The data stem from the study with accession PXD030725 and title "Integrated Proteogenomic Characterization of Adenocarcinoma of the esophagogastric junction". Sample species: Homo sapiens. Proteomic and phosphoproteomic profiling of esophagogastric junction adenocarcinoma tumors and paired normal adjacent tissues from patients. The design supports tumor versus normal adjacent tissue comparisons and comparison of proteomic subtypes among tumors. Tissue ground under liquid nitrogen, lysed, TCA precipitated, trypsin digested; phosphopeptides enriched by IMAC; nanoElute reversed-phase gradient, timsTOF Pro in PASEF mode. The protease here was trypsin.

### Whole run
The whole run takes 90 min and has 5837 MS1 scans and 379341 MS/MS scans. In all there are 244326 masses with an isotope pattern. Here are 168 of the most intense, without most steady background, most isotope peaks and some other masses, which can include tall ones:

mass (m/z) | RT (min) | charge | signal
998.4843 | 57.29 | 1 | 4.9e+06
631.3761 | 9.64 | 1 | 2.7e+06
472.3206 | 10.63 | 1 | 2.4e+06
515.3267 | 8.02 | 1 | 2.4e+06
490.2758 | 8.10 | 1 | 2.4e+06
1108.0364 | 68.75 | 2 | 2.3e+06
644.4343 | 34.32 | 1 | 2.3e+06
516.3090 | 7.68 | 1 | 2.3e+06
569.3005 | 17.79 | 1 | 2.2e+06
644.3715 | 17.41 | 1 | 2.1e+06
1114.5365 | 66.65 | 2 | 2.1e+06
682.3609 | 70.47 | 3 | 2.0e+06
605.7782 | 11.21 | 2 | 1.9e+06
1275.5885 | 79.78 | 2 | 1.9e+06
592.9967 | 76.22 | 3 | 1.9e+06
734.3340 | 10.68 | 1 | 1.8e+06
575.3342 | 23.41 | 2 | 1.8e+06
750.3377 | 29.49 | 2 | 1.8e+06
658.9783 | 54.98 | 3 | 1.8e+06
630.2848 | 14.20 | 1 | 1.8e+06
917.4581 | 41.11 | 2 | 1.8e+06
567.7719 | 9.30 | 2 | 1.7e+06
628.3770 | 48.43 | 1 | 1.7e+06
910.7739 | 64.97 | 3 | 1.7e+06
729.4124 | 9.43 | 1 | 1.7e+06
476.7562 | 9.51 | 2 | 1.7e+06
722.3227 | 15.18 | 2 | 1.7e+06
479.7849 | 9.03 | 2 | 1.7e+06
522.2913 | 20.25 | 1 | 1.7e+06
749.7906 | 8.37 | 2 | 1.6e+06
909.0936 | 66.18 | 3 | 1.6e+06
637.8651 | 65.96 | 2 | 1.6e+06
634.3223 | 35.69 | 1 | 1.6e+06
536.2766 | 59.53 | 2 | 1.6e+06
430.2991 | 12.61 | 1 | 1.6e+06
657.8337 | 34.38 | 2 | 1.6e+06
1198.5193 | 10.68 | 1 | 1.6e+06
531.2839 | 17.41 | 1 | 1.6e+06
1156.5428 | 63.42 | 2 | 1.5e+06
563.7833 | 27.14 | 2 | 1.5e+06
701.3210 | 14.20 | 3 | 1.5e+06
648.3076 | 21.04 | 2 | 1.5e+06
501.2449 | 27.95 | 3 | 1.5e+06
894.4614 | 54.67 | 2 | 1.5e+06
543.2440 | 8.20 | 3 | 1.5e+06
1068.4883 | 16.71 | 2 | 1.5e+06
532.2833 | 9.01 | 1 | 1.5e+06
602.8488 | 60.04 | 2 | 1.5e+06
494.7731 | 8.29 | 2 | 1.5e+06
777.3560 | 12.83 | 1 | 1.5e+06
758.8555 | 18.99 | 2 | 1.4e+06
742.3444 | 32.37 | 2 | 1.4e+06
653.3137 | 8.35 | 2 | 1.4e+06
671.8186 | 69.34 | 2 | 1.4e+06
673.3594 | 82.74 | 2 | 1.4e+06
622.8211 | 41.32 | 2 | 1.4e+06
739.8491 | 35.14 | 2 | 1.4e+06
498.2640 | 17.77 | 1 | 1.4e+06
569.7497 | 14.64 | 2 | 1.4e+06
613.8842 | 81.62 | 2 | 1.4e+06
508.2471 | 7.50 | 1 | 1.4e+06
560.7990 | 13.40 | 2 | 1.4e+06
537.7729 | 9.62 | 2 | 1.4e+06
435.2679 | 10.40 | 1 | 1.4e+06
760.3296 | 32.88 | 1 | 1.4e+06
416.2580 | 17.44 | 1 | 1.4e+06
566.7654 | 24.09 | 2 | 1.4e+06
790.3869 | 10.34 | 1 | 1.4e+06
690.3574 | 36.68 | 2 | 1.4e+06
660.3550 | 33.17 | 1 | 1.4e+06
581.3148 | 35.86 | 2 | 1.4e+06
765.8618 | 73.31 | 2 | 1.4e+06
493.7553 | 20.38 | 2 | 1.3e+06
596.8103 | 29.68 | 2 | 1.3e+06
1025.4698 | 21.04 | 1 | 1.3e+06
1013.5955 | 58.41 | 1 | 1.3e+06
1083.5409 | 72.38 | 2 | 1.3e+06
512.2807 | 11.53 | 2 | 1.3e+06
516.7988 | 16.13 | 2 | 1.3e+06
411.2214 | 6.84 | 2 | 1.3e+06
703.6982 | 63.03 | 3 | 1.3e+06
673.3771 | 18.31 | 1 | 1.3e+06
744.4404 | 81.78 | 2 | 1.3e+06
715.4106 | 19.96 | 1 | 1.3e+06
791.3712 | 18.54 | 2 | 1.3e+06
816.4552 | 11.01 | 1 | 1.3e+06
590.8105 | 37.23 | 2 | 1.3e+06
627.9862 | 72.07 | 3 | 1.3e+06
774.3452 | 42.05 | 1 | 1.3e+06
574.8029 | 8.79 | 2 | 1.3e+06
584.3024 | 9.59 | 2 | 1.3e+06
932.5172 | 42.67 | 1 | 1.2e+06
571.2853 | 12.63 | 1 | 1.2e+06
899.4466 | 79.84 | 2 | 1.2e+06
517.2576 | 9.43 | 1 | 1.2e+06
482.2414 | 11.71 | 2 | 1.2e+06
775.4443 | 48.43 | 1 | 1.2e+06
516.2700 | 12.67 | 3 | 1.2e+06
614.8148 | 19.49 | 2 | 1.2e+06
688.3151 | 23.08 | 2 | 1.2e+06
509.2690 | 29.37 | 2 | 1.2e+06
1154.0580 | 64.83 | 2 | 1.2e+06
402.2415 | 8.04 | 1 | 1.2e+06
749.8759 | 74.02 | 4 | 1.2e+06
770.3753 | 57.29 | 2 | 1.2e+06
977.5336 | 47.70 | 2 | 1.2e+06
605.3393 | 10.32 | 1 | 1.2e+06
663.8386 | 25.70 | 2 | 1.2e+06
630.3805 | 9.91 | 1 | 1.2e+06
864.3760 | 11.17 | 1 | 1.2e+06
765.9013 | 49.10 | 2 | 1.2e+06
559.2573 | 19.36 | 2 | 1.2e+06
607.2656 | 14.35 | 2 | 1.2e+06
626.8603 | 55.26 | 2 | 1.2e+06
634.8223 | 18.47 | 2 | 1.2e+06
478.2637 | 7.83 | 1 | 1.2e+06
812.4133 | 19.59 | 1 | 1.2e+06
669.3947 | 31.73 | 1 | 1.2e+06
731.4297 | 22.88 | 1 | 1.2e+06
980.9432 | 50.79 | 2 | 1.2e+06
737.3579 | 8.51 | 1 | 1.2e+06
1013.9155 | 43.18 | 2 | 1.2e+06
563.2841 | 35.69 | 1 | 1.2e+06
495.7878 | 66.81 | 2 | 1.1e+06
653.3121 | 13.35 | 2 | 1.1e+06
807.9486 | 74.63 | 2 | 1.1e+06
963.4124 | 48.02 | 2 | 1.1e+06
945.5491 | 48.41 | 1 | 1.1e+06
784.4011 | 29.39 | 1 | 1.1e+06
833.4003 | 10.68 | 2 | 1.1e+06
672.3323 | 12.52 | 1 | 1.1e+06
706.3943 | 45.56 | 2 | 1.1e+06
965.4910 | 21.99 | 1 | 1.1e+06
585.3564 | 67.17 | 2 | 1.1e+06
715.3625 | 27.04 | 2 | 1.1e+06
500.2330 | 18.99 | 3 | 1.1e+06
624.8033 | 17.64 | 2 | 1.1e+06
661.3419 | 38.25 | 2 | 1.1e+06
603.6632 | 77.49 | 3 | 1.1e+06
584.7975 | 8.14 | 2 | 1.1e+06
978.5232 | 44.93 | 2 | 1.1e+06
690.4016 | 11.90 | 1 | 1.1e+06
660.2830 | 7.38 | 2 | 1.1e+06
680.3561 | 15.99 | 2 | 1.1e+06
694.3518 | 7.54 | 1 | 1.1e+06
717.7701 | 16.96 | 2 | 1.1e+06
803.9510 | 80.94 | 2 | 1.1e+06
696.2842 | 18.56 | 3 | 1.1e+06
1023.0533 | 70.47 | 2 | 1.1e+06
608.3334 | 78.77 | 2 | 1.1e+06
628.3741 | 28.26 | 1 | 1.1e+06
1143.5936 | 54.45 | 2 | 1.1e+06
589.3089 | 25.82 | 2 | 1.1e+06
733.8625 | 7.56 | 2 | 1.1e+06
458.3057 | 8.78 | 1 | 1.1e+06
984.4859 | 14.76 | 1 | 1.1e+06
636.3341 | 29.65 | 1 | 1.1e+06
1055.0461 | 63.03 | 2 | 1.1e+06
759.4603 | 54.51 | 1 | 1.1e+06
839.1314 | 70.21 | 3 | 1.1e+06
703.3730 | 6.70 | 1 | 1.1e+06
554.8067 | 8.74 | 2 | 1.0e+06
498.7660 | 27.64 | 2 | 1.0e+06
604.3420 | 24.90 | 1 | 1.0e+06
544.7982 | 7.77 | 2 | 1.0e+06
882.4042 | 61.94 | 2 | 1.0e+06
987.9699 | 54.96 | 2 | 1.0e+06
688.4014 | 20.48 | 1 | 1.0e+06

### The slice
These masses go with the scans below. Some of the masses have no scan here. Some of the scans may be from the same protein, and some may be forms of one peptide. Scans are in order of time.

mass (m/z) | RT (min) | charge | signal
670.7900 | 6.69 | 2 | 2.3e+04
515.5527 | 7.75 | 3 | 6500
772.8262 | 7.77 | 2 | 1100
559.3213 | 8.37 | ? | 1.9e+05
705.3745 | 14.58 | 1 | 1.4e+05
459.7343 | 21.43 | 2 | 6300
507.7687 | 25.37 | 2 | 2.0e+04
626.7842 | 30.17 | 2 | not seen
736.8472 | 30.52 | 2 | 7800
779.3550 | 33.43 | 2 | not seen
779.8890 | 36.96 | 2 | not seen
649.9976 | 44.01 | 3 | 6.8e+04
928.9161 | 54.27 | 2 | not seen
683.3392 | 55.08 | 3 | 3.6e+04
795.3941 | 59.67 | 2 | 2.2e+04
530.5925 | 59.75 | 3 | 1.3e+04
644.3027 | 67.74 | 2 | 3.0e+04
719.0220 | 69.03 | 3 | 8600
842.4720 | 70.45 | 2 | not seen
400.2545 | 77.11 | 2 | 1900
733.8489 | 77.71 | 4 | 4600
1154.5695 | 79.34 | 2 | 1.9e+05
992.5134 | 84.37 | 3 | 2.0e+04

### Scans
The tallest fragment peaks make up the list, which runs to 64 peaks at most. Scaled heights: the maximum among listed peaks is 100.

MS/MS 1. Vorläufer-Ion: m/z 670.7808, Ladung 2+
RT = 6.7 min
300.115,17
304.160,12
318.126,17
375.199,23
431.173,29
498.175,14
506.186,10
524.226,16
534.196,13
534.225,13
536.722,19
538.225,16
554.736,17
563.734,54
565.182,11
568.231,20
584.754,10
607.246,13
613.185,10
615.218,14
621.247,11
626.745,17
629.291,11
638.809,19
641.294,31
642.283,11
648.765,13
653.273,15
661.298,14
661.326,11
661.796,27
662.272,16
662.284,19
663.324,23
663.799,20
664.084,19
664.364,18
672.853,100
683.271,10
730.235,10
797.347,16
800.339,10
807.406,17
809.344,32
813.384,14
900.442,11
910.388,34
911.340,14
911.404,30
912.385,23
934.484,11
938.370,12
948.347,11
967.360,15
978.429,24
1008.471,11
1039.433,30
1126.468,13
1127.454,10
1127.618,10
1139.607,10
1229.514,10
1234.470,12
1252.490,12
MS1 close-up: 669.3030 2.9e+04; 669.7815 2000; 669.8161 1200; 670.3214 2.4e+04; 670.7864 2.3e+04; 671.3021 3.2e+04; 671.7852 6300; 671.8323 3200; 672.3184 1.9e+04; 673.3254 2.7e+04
Ion assignments:
y2 +ER	304.160
y3 +A	375.199
y6 +HC[+57.0215]H	809.344
y7 +T	910.388
y8 +E	1039.433
y9 +S	1126.468
y9(2+)	563.734
y10(2+) +D	621.247
b4	431.173
y9-H2O(2+)	554.736
b8-H2O	948.347
parent-NH3(2+)	662.272
int(SET-H2O)	300.115
int(SET)	318.126
int(C[+57.0215]HAE)	498.175
Best match: VDSETHC[+57.0215]HAER
Reliability: very strong, 99%
Other candidates: none close
Protein: DNA dC->dU-editing enzyme APOBEC-3C (APOBEC3C, Q9NRW3)

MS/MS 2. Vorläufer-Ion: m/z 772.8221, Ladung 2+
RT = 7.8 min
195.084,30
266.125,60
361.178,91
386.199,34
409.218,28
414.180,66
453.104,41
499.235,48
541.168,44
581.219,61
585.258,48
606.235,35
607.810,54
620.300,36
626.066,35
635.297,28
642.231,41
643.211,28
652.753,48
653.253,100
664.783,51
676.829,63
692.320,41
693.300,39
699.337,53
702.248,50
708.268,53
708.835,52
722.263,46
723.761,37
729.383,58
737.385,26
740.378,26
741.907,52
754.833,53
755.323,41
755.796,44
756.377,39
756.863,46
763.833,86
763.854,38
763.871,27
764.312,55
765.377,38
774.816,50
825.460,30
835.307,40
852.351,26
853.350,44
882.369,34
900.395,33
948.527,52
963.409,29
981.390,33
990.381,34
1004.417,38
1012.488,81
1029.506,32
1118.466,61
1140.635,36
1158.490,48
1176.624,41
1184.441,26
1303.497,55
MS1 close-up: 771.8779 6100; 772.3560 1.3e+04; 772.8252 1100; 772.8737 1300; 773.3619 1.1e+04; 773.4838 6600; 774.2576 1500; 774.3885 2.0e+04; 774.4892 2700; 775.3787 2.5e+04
Ion assignments:
y3 +ADR	361.178
y6 +HGH	692.320
y7 +C[+57.0215]	852.351
y11	1303.497
b4	386.199
b6 +C[+57.0215]F	693.300
b8 +C[+57.0215]H	990.381
y8-H2O	981.390
b7-H2O	835.307
parent-H2O(2+)	763.833
parent-NH3(2+)	764.312
Best match: LQGSC[+57.0215]FC[+57.0215]HGHADR
Reliability: very strong, 98%
Other candidates: none close
Protein: Laminin subunit beta-3 (LAMB3, Q13751)

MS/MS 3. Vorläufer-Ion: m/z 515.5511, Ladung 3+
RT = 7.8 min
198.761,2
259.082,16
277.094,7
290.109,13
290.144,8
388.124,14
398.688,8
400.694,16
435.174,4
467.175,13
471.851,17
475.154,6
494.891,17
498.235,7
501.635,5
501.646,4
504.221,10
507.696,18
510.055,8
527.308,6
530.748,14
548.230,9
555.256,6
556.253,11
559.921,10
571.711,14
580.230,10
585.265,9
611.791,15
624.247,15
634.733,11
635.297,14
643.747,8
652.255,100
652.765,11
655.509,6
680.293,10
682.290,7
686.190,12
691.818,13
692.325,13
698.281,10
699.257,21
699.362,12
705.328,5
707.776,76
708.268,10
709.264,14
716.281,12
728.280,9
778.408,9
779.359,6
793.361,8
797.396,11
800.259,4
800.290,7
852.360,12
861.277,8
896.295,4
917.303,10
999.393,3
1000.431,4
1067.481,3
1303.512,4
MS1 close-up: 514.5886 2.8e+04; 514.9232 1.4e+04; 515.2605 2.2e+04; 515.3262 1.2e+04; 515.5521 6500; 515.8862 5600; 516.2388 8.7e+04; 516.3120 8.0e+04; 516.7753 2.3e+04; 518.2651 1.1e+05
The same neutral mass as scan 2, in a different charge state and at about the same time. Shared peaks include that scan's y6, y7 and y11.
Ion assignments:
y2 +DR	290.144
y4 +HA	498.235
y5 +G	555.256
y6 +H	692.325
y7 +C[+57.0215]	852.360
y9(2+) +C[+57.0215]F	580.230
y11 +GS	1303.512
y11(2+)	652.255
y11(3+)	435.174
y12(2+) +Q	716.281
y9-NH3(2+)	571.711
y11-NH3(2+)	643.747
y12-NH3(2+)	707.776
Best match: LQGSC[+57.0215]FC[+57.0215]HGHADR
Reliability: very strong, 99%
Other candidates: none close
Protein: Laminin subunit beta-3 (LAMB3, Q13751)

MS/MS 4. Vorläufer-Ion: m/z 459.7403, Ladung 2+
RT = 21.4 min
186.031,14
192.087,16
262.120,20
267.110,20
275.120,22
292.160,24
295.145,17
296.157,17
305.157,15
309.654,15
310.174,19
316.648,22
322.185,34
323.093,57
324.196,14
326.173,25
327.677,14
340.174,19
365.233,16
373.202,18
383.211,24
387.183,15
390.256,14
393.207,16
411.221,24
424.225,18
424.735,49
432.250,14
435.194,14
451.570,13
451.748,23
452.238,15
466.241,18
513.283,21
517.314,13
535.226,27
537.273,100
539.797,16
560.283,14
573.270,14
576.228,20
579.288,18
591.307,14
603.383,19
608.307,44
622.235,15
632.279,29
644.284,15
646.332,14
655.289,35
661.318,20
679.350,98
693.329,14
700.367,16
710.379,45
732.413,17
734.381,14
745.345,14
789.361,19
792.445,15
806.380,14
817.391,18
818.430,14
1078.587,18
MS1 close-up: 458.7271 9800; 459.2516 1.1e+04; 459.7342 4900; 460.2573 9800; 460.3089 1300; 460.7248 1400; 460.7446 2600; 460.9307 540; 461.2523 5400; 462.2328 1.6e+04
Ion assignments:
y2 +YK	310.174
y3 +T	411.221
y5 +LW	710.379
y6(2+) +H	424.225
b3 +AHL	322.185
b5(2+) +WT	305.157
y3-H2O	393.207
y4-H2O	579.288
b5-H2O	591.307
b5-H2O(2+)	296.157
Best match: AHLWTYK
Reliability: strong, 95%
Other candidates: none close
Protein: Epidermal retinol dehydrogenase 2 (SDR16C5, Q8N3Y7)

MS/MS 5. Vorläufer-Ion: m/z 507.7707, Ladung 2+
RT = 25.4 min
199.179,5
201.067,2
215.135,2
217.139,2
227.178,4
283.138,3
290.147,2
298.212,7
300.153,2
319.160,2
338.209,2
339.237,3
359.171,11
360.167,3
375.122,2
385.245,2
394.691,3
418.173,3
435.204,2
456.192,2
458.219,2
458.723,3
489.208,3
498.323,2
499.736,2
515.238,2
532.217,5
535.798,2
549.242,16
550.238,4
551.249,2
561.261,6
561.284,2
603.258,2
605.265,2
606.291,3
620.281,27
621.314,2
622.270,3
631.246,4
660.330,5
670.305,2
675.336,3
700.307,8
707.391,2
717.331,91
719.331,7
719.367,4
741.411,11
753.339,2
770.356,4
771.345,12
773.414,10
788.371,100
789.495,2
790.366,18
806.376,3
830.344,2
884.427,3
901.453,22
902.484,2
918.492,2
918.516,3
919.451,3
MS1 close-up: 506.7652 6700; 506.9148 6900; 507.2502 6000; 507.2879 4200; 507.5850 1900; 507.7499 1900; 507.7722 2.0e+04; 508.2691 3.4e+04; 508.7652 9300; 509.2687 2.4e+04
Ion assignments:
y3 +MER	435.204
y4 +N	549.242
y5 +A	620.281
y6 +P	717.331
y6(2+)	359.171
y7 +A	788.371
y7(2+)	394.691
y8 +I	901.453
b2 +II	227.178
b3 +A	298.212
y3-NH3	418.173
y4-NH3	532.217
y5-NH3	603.258
y6-NH3	700.307
y7-H2O	770.356
y7-NH3	771.345
y8-NH3	884.427
a2	199.179
int(PAN)	283.138
Best match: IIAPANMER
Reliability: strong, 90%
Other candidates: IIASHTMNK (very weak, 5%)
The evidence is split between these peptides.

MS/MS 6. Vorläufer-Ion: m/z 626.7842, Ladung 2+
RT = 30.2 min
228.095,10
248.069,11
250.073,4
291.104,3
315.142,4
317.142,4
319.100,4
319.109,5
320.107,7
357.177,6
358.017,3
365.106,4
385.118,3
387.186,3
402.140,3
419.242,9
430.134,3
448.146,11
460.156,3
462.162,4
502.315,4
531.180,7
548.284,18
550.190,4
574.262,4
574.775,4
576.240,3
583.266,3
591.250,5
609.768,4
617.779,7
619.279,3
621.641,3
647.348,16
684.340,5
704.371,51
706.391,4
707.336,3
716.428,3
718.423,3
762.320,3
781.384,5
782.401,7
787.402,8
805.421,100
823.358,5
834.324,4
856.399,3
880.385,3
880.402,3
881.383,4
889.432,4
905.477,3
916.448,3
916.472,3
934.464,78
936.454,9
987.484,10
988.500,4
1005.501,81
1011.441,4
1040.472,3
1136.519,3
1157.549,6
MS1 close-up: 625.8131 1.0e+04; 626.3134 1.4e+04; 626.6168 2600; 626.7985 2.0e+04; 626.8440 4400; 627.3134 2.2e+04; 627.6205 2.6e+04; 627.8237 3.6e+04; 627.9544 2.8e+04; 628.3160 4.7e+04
Ion assignments:
y3 +LMR	419.242
y4 +E	548.284
y5 +V	647.348
y6 +G	704.371
y7 +T	805.421
y8 +E	934.464
y9 +A	1005.501
y10(2+) +C[+57.0215]	583.266
b2 +SC[+57.0215]	248.069
b3 +A	319.109
b4 +E	448.146
b8	834.324
y7-H2O	787.402
y8-H2O	916.448
y9-H2O	987.484
y10-H2O(2+)	574.262
b4-H2O	430.134
b5-H2O	531.180
parent-H2O(2+)	617.779
int(ETGV)	387.186
int(C[+57.0215]AET)	462.162
Best match: SC[+57.0215]AETGVELMR
Reliability: very strong, 99%
Other candidates: none close
Protein: Ubiquitin-like domain-containing CTD phosphatase 1 (UBLCP1, Q8WVY7)

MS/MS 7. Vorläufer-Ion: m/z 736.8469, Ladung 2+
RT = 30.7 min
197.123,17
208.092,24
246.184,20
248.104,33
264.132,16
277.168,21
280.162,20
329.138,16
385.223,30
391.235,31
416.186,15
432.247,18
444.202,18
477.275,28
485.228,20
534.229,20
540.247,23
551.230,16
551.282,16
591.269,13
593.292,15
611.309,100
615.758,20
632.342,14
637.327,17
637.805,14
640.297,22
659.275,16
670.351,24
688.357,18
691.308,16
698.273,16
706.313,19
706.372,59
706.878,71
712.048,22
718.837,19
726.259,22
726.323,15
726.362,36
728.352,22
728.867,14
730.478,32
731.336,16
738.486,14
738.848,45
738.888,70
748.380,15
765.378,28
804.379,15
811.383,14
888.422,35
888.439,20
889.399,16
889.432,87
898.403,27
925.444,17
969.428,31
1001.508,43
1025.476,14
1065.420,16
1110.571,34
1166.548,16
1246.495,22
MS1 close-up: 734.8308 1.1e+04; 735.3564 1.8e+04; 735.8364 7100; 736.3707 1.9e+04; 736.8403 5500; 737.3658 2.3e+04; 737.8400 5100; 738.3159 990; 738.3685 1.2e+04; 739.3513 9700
Ion assignments:
y3 +THK	385.223
y5 +PE	611.309
y7 +YN	888.422
y8 +L	1001.508
parent-NH3(2+)	728.352
Best match: GIGDELYNPETHK
Reliability: very weak, 35%
Other candidates: none close
Protein: Polyamine-transporting ATPase 13A3 (ATP13A3, Q9H7F0), if the peptide is right

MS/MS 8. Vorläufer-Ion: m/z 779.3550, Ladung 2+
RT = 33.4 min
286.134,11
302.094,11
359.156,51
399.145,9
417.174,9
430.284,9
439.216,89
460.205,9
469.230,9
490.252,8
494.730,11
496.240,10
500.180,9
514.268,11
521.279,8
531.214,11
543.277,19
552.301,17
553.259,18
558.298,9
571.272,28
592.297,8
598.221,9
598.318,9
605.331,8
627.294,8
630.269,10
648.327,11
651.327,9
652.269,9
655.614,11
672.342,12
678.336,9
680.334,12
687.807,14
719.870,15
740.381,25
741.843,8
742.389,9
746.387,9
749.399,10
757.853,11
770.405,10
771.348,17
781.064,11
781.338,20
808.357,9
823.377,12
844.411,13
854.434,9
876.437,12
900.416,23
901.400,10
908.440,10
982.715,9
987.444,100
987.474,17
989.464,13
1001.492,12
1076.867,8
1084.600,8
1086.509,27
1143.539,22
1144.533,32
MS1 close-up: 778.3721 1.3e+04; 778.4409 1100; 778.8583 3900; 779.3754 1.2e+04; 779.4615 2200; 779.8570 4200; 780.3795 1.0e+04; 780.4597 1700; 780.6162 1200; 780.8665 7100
Ion assignments:
y3 +YEK	439.216
y4 +I	552.301
y6 +TS	740.381
y7 +C[+57.0215]	900.416
y8 +S	987.444
y9 +V	1086.509
y10 +G	1143.539
b3 +GLD	286.134
b6 +EGV	571.272
y13-H2O(2+)	741.843
b6-H2O	553.259
a6	543.277
Best match: GLDEGVSC[+57.0215]TSIYEK
Reliability: very strong, 99%
Other candidates: none close
Protein: Polyamine-transporting ATPase 13A3 (ATP13A3, Q9H7F0)

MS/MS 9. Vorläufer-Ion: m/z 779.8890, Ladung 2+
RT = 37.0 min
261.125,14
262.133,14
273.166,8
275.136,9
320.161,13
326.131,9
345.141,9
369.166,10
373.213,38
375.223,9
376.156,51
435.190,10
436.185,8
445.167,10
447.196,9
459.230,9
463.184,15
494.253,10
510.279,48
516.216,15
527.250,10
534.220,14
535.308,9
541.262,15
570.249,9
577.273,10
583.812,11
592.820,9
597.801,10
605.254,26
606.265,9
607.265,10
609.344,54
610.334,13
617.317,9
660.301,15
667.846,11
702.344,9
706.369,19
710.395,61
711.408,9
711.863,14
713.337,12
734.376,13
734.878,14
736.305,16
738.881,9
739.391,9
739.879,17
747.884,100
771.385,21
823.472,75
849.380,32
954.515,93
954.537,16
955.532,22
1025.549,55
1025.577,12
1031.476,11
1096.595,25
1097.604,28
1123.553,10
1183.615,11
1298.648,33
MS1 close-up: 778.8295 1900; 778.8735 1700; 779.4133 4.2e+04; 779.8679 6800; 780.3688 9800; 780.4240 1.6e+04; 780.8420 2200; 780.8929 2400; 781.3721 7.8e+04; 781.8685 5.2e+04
Ion assignments:
y3 +TPR	373.213
y4 +H	510.279
y5 +V	609.344
y6 +T	710.395
y7 +I	823.472
y8 +M	954.515
y9 +A	1025.549
y10 +A	1096.595
y11 +S	1183.615
y12 +D	1298.648
y13(2+) +L	706.369
b2 +M[+15.9949]L	261.125
b3 +D	376.156
b4 +S	463.184
b5 +A	534.220
b6 +A	605.254
b7 +M	736.305
b8 +I	849.380
b4-H2O	445.167
b5-H2O	516.216
b6-CH4SO	541.262
b10-H2O	1031.476
a4	435.190
parent-CH4SO(2+)	747.884
parent-NH3(2+)	771.385
int(DSAA)	345.141
y10 isotope	1097.604
Best match: M[+15.9949]LDSAAMITVHTPR
Reliability: very strong, 99%
Other candidates: none close
Protein: Ubiquitin-like domain-containing CTD phosphatase 1 (UBLCP1, Q8WVY7)

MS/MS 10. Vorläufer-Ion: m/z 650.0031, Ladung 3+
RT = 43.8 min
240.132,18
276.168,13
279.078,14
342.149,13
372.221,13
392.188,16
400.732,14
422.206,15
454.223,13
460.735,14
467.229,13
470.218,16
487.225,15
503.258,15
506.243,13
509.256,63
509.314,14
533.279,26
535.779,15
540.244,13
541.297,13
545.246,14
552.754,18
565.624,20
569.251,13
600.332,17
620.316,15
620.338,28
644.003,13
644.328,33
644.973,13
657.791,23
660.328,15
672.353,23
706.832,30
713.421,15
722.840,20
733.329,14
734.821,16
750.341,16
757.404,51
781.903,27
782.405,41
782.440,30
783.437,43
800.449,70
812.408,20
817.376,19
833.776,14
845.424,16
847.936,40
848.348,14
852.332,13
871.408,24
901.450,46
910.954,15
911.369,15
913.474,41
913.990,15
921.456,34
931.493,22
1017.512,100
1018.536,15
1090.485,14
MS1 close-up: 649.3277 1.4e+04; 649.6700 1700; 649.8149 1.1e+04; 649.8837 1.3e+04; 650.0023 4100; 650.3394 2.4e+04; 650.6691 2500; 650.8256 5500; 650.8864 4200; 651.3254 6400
Ion assignments:
y5	620.338
y6 +H	757.404
y7(2+) +Y	460.735
y8 +P	1017.512
y8(2+)	509.256
y13(2+)	781.903
b5	600.332
b6 +I	713.421
b7 +S	800.449
b7(2+)	400.732
b8 +M	931.493
b15(2+)	901.450
y4-H2O	503.258
b2-H2O	240.132
b4-NH3	470.218
b7-H2O	782.440
b7-NH3	783.437
b8-H2O	913.474
parent-H2O(3+)	644.003
parent-NH3(3+)	644.328
y13(2+) isotope	782.405
Best match: KEQTLISMPYHVC[+57.0215]TLK
Reliability: very strong, 99%
Other candidates: none close
Protein: Translocation protein SEC63 homolog (SEC63, Q9UGP8)

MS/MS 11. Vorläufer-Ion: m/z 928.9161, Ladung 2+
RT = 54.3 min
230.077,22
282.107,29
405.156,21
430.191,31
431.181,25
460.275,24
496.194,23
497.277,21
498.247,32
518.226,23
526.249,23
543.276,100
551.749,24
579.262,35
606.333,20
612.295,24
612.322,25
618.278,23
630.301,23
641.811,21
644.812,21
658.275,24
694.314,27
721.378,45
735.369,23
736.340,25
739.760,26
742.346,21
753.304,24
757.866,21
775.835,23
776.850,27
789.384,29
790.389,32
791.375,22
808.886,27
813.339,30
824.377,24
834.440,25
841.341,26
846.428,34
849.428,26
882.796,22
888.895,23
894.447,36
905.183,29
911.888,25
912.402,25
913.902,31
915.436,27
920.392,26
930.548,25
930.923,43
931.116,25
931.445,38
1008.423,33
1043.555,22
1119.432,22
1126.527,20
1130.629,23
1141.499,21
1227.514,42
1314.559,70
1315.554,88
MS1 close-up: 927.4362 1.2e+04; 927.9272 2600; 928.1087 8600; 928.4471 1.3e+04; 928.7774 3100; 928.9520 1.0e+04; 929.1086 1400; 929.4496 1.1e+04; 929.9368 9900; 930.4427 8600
Ion assignments:
y5	606.333
y7 +EN	849.428
y10 +SC[+57.0215]M	1227.514
y11 +S	1314.559
b4	430.191
b5 +I	543.276
b6 +S	630.301
b9 +SC[+57.0215]M	1008.423
b5-NH3	526.249
b6-H2O	612.295
b10-H2O	1119.432
parent-NH3(2+)	920.392
y11 isotope	1315.554
Best match: VTDNISSC[+57.0215]MENFNLGR
Reliability: strong, 90%
Other candidates: none close
Protein: tRNA (32-2'-O)-methyltransferase regulator THADA (THADA, Q6YHU6)

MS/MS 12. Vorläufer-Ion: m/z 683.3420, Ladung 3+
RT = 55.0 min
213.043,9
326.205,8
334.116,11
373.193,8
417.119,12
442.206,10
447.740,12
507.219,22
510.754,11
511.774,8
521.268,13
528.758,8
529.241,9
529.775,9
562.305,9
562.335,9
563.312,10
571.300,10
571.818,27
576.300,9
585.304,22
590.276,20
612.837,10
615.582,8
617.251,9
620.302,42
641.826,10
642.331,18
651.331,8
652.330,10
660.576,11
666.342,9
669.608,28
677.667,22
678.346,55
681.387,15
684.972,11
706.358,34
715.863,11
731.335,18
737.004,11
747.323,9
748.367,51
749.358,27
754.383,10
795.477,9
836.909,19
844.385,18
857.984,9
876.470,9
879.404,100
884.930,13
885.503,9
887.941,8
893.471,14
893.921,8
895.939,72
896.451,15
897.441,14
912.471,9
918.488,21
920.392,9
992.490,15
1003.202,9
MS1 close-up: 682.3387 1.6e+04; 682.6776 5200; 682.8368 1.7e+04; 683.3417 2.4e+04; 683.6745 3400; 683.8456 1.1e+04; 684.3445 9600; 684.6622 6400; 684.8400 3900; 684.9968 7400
Ion assignments:
y4	507.219
y5 +L	620.302
y6 +Q	748.367
y7 +M	879.404
y8 +L	992.490
y15(2+)	895.939
b6	681.387
b8 +PD	893.471
b9(2+) +Y	528.758
b10(2+) +L	585.304
b14(2+)	836.909
y6-NH3	731.335
b5-H2O	562.335
b5-NH3	563.312
b10-H2O(2+)	576.300
b11-H2O(2+)	641.826
b11-NH3(2+)	642.331
b12-NH3(2+)	706.358
b15-H2O(2+)	884.930
parent-NH3(3+)	677.667
Best match: EKPKPTPDYLMQLMNDK
Reliability: very strong, 99%
Other candidates: none close
Protein: KH domain-containing RNA-binding protein QKI (QKI, Q96PU8)

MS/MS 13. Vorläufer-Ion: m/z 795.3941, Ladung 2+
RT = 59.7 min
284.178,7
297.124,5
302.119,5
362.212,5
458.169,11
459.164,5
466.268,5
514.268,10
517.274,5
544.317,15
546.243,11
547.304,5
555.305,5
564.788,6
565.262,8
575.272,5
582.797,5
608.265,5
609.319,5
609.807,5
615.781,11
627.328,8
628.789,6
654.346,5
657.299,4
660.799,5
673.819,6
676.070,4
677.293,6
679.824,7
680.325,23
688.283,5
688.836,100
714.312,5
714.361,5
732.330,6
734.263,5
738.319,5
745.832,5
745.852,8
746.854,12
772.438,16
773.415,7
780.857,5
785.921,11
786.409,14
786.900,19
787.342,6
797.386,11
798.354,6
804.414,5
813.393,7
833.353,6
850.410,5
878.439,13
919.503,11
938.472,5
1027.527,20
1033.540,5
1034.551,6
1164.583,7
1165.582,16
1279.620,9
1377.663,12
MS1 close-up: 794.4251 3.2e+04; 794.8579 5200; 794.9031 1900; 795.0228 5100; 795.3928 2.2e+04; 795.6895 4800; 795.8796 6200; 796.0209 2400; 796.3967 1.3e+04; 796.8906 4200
Ion assignments:
y4	544.317
y6 +EV	772.438
y7 +F	919.503
y8 +N	1033.540
y8(2+)	517.274
y9 +M	1164.583
y9(2+)	582.797
y10 +D	1279.620
y11(2+) +P	688.836
y12(2+) +N	745.852
y11-H2O(2+)	679.824
y11-NH3(2+)	680.325
int(NPDM)	458.169
y8 isotope	1034.551
Best match: VNPDMNFEVFIHK
Reliability: very strong, 99%
Other candidates: none close
Protein: Ras-related GTP-binding protein C (RRAGC, Q9HB90)

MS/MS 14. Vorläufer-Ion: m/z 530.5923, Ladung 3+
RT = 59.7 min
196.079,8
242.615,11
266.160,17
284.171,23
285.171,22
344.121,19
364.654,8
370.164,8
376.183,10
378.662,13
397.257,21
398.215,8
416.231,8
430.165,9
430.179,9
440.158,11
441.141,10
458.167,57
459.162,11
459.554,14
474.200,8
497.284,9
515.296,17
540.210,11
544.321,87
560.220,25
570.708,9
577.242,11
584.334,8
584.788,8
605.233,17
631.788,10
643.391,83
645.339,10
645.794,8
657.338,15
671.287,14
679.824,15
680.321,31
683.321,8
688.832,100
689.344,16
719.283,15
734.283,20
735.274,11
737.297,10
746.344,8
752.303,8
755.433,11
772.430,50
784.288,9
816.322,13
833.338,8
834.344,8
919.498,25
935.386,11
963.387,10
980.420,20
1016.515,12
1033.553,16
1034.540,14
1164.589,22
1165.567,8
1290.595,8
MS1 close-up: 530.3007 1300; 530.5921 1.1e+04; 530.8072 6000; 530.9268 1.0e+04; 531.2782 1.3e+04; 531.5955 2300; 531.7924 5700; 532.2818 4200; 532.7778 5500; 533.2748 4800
Same neutral mass as scan 13, in a different charge state and at about the same time. Shared peaks include that scan's y4, y6, y7, y8, y9 and y11(2+).
Ion assignments:
y2 +HK	284.171
y3 +I	397.257
y4 +F	544.321
y5 +V	643.391
y6 +E	772.430
y7 +F	919.498
y8 +N	1033.553
y9 +M	1164.589
y11(2+) +PD	688.832
b6	671.287
y2-H2O	266.160
y8-NH3	1016.515
y10-NH3(2+)	631.788
y11-H2O(2+)	679.824
y11-NH3(2+)	680.321
b5-NH3	540.210
int(FIH)	398.215
int(NPDM)	458.167
int(VFIH)	497.284
int(PDMNFE)	734.283
Best match: VNPDMNFEVFIHK
Reliability: very strong, 99%
Other candidates: none close
Protein: Ras-related GTP-binding protein C (RRAGC, Q9HB90)

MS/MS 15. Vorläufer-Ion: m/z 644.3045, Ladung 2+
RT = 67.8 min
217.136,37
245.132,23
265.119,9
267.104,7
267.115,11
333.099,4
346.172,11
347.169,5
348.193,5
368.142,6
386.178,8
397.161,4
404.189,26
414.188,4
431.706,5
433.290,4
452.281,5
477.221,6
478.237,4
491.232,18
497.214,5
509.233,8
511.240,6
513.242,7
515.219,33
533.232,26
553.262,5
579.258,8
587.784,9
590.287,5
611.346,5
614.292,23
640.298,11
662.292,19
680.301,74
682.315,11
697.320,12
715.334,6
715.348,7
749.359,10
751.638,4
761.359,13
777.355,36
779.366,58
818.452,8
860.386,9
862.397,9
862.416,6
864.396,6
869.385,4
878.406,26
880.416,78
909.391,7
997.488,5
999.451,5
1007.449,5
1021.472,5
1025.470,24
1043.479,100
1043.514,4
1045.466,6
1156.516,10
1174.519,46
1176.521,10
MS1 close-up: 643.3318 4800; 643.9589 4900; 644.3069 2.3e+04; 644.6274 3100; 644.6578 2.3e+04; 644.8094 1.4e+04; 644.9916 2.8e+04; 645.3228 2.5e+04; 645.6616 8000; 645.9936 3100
Ion assignments: no ion series assigned
Best match: no confident match

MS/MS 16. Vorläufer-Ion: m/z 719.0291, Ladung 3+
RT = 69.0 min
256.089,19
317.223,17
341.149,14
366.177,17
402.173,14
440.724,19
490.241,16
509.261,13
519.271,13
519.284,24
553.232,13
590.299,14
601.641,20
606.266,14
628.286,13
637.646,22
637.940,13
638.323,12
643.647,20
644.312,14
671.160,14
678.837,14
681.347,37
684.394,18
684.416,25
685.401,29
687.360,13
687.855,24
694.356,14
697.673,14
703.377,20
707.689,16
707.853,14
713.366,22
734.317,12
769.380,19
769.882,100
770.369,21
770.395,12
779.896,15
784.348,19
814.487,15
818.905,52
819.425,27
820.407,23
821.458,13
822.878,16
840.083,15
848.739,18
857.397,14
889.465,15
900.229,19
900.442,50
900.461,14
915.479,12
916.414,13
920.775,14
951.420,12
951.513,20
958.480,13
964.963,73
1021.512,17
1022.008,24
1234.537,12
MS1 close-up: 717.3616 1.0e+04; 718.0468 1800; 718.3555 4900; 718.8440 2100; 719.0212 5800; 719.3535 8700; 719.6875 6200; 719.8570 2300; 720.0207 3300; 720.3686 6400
Ion assignments:
y6	684.394
y7 +H	821.458
y11(2+)	687.855
y12(2+) +Y	769.380
y13(2+) +V	818.905
y14(2+) +Y	900.442
y15(2+) +E	964.963
y15(3+)	643.647
y16(2+) +L	1021.512
b4	519.284
y11-H2O(2+)	678.837
parent-NH3(3+)	713.366
int(YTH)	402.173
y16(2+) isotope	1022.008
Best match: LLEYVYTHWEHPLDALR
Reliability: very strong, 99%
Other candidates: none close
Protein: tRNA (32-2'-O)-methyltransferase regulator THADA (THADA, Q6YHU6)

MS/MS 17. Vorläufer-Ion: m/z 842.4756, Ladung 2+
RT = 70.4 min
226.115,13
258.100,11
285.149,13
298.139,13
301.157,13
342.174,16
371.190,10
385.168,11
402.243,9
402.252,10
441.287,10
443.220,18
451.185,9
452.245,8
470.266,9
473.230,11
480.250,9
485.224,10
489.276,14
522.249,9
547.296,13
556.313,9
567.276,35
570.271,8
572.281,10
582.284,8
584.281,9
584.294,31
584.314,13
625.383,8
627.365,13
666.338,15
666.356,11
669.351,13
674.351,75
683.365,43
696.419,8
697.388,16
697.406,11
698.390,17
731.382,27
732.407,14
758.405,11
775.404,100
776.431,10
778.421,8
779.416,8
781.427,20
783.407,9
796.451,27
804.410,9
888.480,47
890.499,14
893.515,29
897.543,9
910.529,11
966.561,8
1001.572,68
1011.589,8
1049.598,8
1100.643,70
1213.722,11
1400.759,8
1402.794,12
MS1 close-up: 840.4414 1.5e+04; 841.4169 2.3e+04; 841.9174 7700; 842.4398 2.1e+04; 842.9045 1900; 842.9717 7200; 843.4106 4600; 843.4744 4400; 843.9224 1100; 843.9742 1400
Ion assignments:
y4	402.243
y5 +S	489.276
y8 +GAG	674.351
y9 +T	775.404
y10 +I	888.480
y11 +L	1001.572
y12 +V	1100.643
y13 +I	1213.722
b3 +NVA	285.149
b4 +G	342.174
b6 +EI	584.294
b7 +V	683.365
b8 +L	796.451
y17-H2O(2+)	776.431
b6-NH3	567.276
b7-NH3	666.338
b8-NH3	779.416
b11-H2O	1049.598
int(AGEI)	371.190
Best match: NVAGEIVLITGAGSGLGR
Reliability: very strong, 99%
Other candidates: none close
Protein: Epidermal retinol dehydrogenase 2 (SDR16C5, Q8N3Y7)

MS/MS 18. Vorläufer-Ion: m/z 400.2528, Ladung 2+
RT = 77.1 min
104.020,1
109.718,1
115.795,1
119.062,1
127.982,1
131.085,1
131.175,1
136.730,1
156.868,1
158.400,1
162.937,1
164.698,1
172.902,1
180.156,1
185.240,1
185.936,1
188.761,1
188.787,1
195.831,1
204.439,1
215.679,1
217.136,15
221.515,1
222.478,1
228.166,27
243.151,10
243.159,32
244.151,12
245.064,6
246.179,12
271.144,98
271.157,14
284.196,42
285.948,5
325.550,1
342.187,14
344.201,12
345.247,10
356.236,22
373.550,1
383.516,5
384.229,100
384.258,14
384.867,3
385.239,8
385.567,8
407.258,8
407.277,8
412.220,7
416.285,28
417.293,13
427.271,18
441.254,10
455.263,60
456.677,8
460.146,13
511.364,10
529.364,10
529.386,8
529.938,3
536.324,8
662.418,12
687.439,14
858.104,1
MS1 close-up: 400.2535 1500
Ion assignments:
y2 +VK	246.179
y3 +V	345.247
y4 +A	416.285
y5 +L	529.364
b4	271.144
b5 +L	384.229
b6 +A	455.263
b7-H2O	536.324
int(LAV)	284.196
Best match: GAAALAVVK
Reliability: moderate, 65%
Other candidates: none close
Protein: TBC1 domain family member 20 (TBC1D20, Q96BZ9), if the peptide is right

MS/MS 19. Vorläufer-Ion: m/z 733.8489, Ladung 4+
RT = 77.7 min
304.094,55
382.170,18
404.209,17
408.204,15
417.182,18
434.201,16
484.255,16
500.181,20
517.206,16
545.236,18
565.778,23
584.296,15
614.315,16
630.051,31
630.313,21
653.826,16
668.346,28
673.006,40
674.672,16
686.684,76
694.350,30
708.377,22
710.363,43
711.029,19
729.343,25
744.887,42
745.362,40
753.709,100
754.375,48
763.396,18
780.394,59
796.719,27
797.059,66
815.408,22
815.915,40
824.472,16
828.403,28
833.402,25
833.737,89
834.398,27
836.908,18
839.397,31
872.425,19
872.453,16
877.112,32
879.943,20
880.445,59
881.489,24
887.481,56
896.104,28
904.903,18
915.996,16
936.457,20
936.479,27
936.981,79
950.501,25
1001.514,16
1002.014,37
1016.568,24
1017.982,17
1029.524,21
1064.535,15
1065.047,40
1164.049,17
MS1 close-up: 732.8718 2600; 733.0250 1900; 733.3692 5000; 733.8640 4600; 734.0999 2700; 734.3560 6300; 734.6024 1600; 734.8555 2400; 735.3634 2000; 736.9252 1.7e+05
Ion assignments:
y5	668.346
y6 +F	815.408
y6(2+)	408.204
y11(2+)	694.350
y12(2+) +T	744.887
y13(2+) +A	780.394
y14(2+) +A	815.915
y15(2+) +Q	879.943
y16(2+) +L	936.479
y19(2+) +AGQ	1064.535
y20(3+) +M	753.709
y21(3+) +E	796.719
y22(3+) +Q	839.397
y23(3+) +L	877.112
y24(3+) +G	896.104
b3 +DMG	304.094
b4 +L	417.182
b5 +Q	545.236
parent-H2O(4+)	729.343
y21(3+) isotope	797.059
Best match: DMGLQEMAGQLQAATHQGLHFIDQHR
Reliability: very strong, 99%
Other candidates: none close
Protein: a variant or close relative of Apoptosis-associated speck-like protein containing a CARD (PYCARD, Q9ULZ3)

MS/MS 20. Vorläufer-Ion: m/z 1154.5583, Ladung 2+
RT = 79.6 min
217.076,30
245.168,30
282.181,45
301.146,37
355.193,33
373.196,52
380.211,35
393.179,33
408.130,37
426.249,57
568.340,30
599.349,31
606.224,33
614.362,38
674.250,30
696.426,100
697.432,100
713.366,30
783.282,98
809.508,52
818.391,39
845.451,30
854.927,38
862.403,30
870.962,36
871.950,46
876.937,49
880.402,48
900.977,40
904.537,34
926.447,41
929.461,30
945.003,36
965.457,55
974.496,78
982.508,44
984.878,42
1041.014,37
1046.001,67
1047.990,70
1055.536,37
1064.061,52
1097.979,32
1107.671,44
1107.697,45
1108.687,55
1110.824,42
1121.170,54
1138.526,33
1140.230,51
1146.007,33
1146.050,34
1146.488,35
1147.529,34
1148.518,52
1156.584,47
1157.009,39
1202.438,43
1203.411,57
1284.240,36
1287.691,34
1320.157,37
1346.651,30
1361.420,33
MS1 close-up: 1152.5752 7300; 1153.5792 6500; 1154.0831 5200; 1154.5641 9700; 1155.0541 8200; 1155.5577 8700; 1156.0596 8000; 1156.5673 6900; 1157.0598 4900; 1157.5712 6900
Ion assignments:
y6	696.426
y7 +L	809.508
y16(2+)	871.950
b7	783.282
b11	1202.438
y3-H2O	355.193
parent-NH3(2+)	1146.050
Best match: TGMFEGC[+57.0215]TTGC[+57.0215]PSLLPILEPK
Reliability: strong, 90%
Other candidates: none close
Protein: Epidermal retinol dehydrogenase 2 (SDR16C5, Q8N3Y7)

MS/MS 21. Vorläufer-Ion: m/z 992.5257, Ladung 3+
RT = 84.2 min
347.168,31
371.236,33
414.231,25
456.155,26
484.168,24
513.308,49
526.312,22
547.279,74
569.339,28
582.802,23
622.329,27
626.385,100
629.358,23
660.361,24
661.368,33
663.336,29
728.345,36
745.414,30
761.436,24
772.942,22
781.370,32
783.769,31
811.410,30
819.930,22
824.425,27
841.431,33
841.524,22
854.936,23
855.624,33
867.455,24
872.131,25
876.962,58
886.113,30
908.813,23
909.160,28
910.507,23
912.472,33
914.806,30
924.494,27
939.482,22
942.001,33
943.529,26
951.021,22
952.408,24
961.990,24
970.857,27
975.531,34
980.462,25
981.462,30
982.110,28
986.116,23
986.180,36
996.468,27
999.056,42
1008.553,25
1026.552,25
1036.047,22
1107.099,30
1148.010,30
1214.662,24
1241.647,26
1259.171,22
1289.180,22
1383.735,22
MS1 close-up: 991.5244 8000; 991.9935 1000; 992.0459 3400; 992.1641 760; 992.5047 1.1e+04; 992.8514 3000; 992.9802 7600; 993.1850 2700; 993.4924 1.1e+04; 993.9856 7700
Ion assignments:
y9	980.462
b4	414.231
b5 +V	513.308
b6 +L	626.385
b10	1026.552
b13 +TGG	1241.647
b10-H2O	1008.553
y9 isotope	981.462
Best match: ALTQVLSQANTGGVQSTLLLNNEGSLLAY
Reliability: weak, 60%
Other candidates: none close
Protein: Ragulator complex protein LAMTOR2 (LAMTOR2, Q9Y2Q5), if the peptide is right

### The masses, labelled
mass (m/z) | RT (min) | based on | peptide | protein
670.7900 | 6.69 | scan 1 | VDSETHC[+57.0215]HAER | APOBEC3C
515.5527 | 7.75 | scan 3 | LQGSC[+57.0215]FC[+57.0215]HGHADR | LAMB3
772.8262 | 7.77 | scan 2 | LQGSC[+57.0215]FC[+57.0215]HGHADR | LAMB3
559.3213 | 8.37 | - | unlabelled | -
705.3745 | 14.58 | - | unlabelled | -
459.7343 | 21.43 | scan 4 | AHLWTYK | SDR16C5
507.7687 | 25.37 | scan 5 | IIAPANMER | -
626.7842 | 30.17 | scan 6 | SC[+57.0215]AETGVELMR | UBLCP1
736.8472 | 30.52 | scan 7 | GIGDELYNPETHK (only a guess) | ATP13A3, if the peptide is right
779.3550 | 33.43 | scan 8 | GLDEGVSC[+57.0215]TSIYEK | ATP13A3
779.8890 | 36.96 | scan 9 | M[+15.9949]LDSAAMITVHTPR | UBLCP1
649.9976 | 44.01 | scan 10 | KEQTLISMPYHVC[+57.0215]TLK | SEC63
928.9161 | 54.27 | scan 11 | VTDNISSC[+57.0215]MENFNLGR | THADA
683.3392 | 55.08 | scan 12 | EKPKPTPDYLMQLMNDK | QKI
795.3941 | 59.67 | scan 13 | VNPDMNFEVFIHK | RRAGC
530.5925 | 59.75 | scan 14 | VNPDMNFEVFIHK | RRAGC
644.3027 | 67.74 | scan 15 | unlabelled | -
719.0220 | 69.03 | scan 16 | LLEYVYTHWEHPLDALR | THADA
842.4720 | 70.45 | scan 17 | NVAGEIVLITGAGSGLGR | SDR16C5
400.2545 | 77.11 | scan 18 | GAAALAVVK (uncertain) | TBC1D20, if the peptide is right
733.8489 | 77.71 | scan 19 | DMGLQEMAGQLQAATHQGLHFIDQHR | a variant or close relative of PYCARD
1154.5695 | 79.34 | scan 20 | TGMFEGC[+57.0215]TTGC[+57.0215]PSLLPILEPK | SDR16C5
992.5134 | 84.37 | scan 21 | ALTQVLSQANTGGVQSTLLLNNEGSLLAY (uncertain) | LAMTOR2, if the peptide is right

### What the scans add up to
- Scans 4, 17 and 20: 3 peptides of Epidermal retinol dehydrogenase 2 (SDR16C5, Q8N3Y7). These scans cover residues 37-54, 152-158 and 228-248 of its 309 residues.
- Scans 6 and 9: 2 peptides of Ubiquitin-like domain-containing CTD phosphatase 1 (UBLCP1, Q8WVY7). These scans cover residues 153-163 and 210-223 of its 318 residues.
- Scans 11 and 16: 2 peptides of tRNA (32-2'-O)-methyltransferase regulator THADA (THADA, Q6YHU6). These scans cover residues 137-152 and 392-408 of its 1953 residues.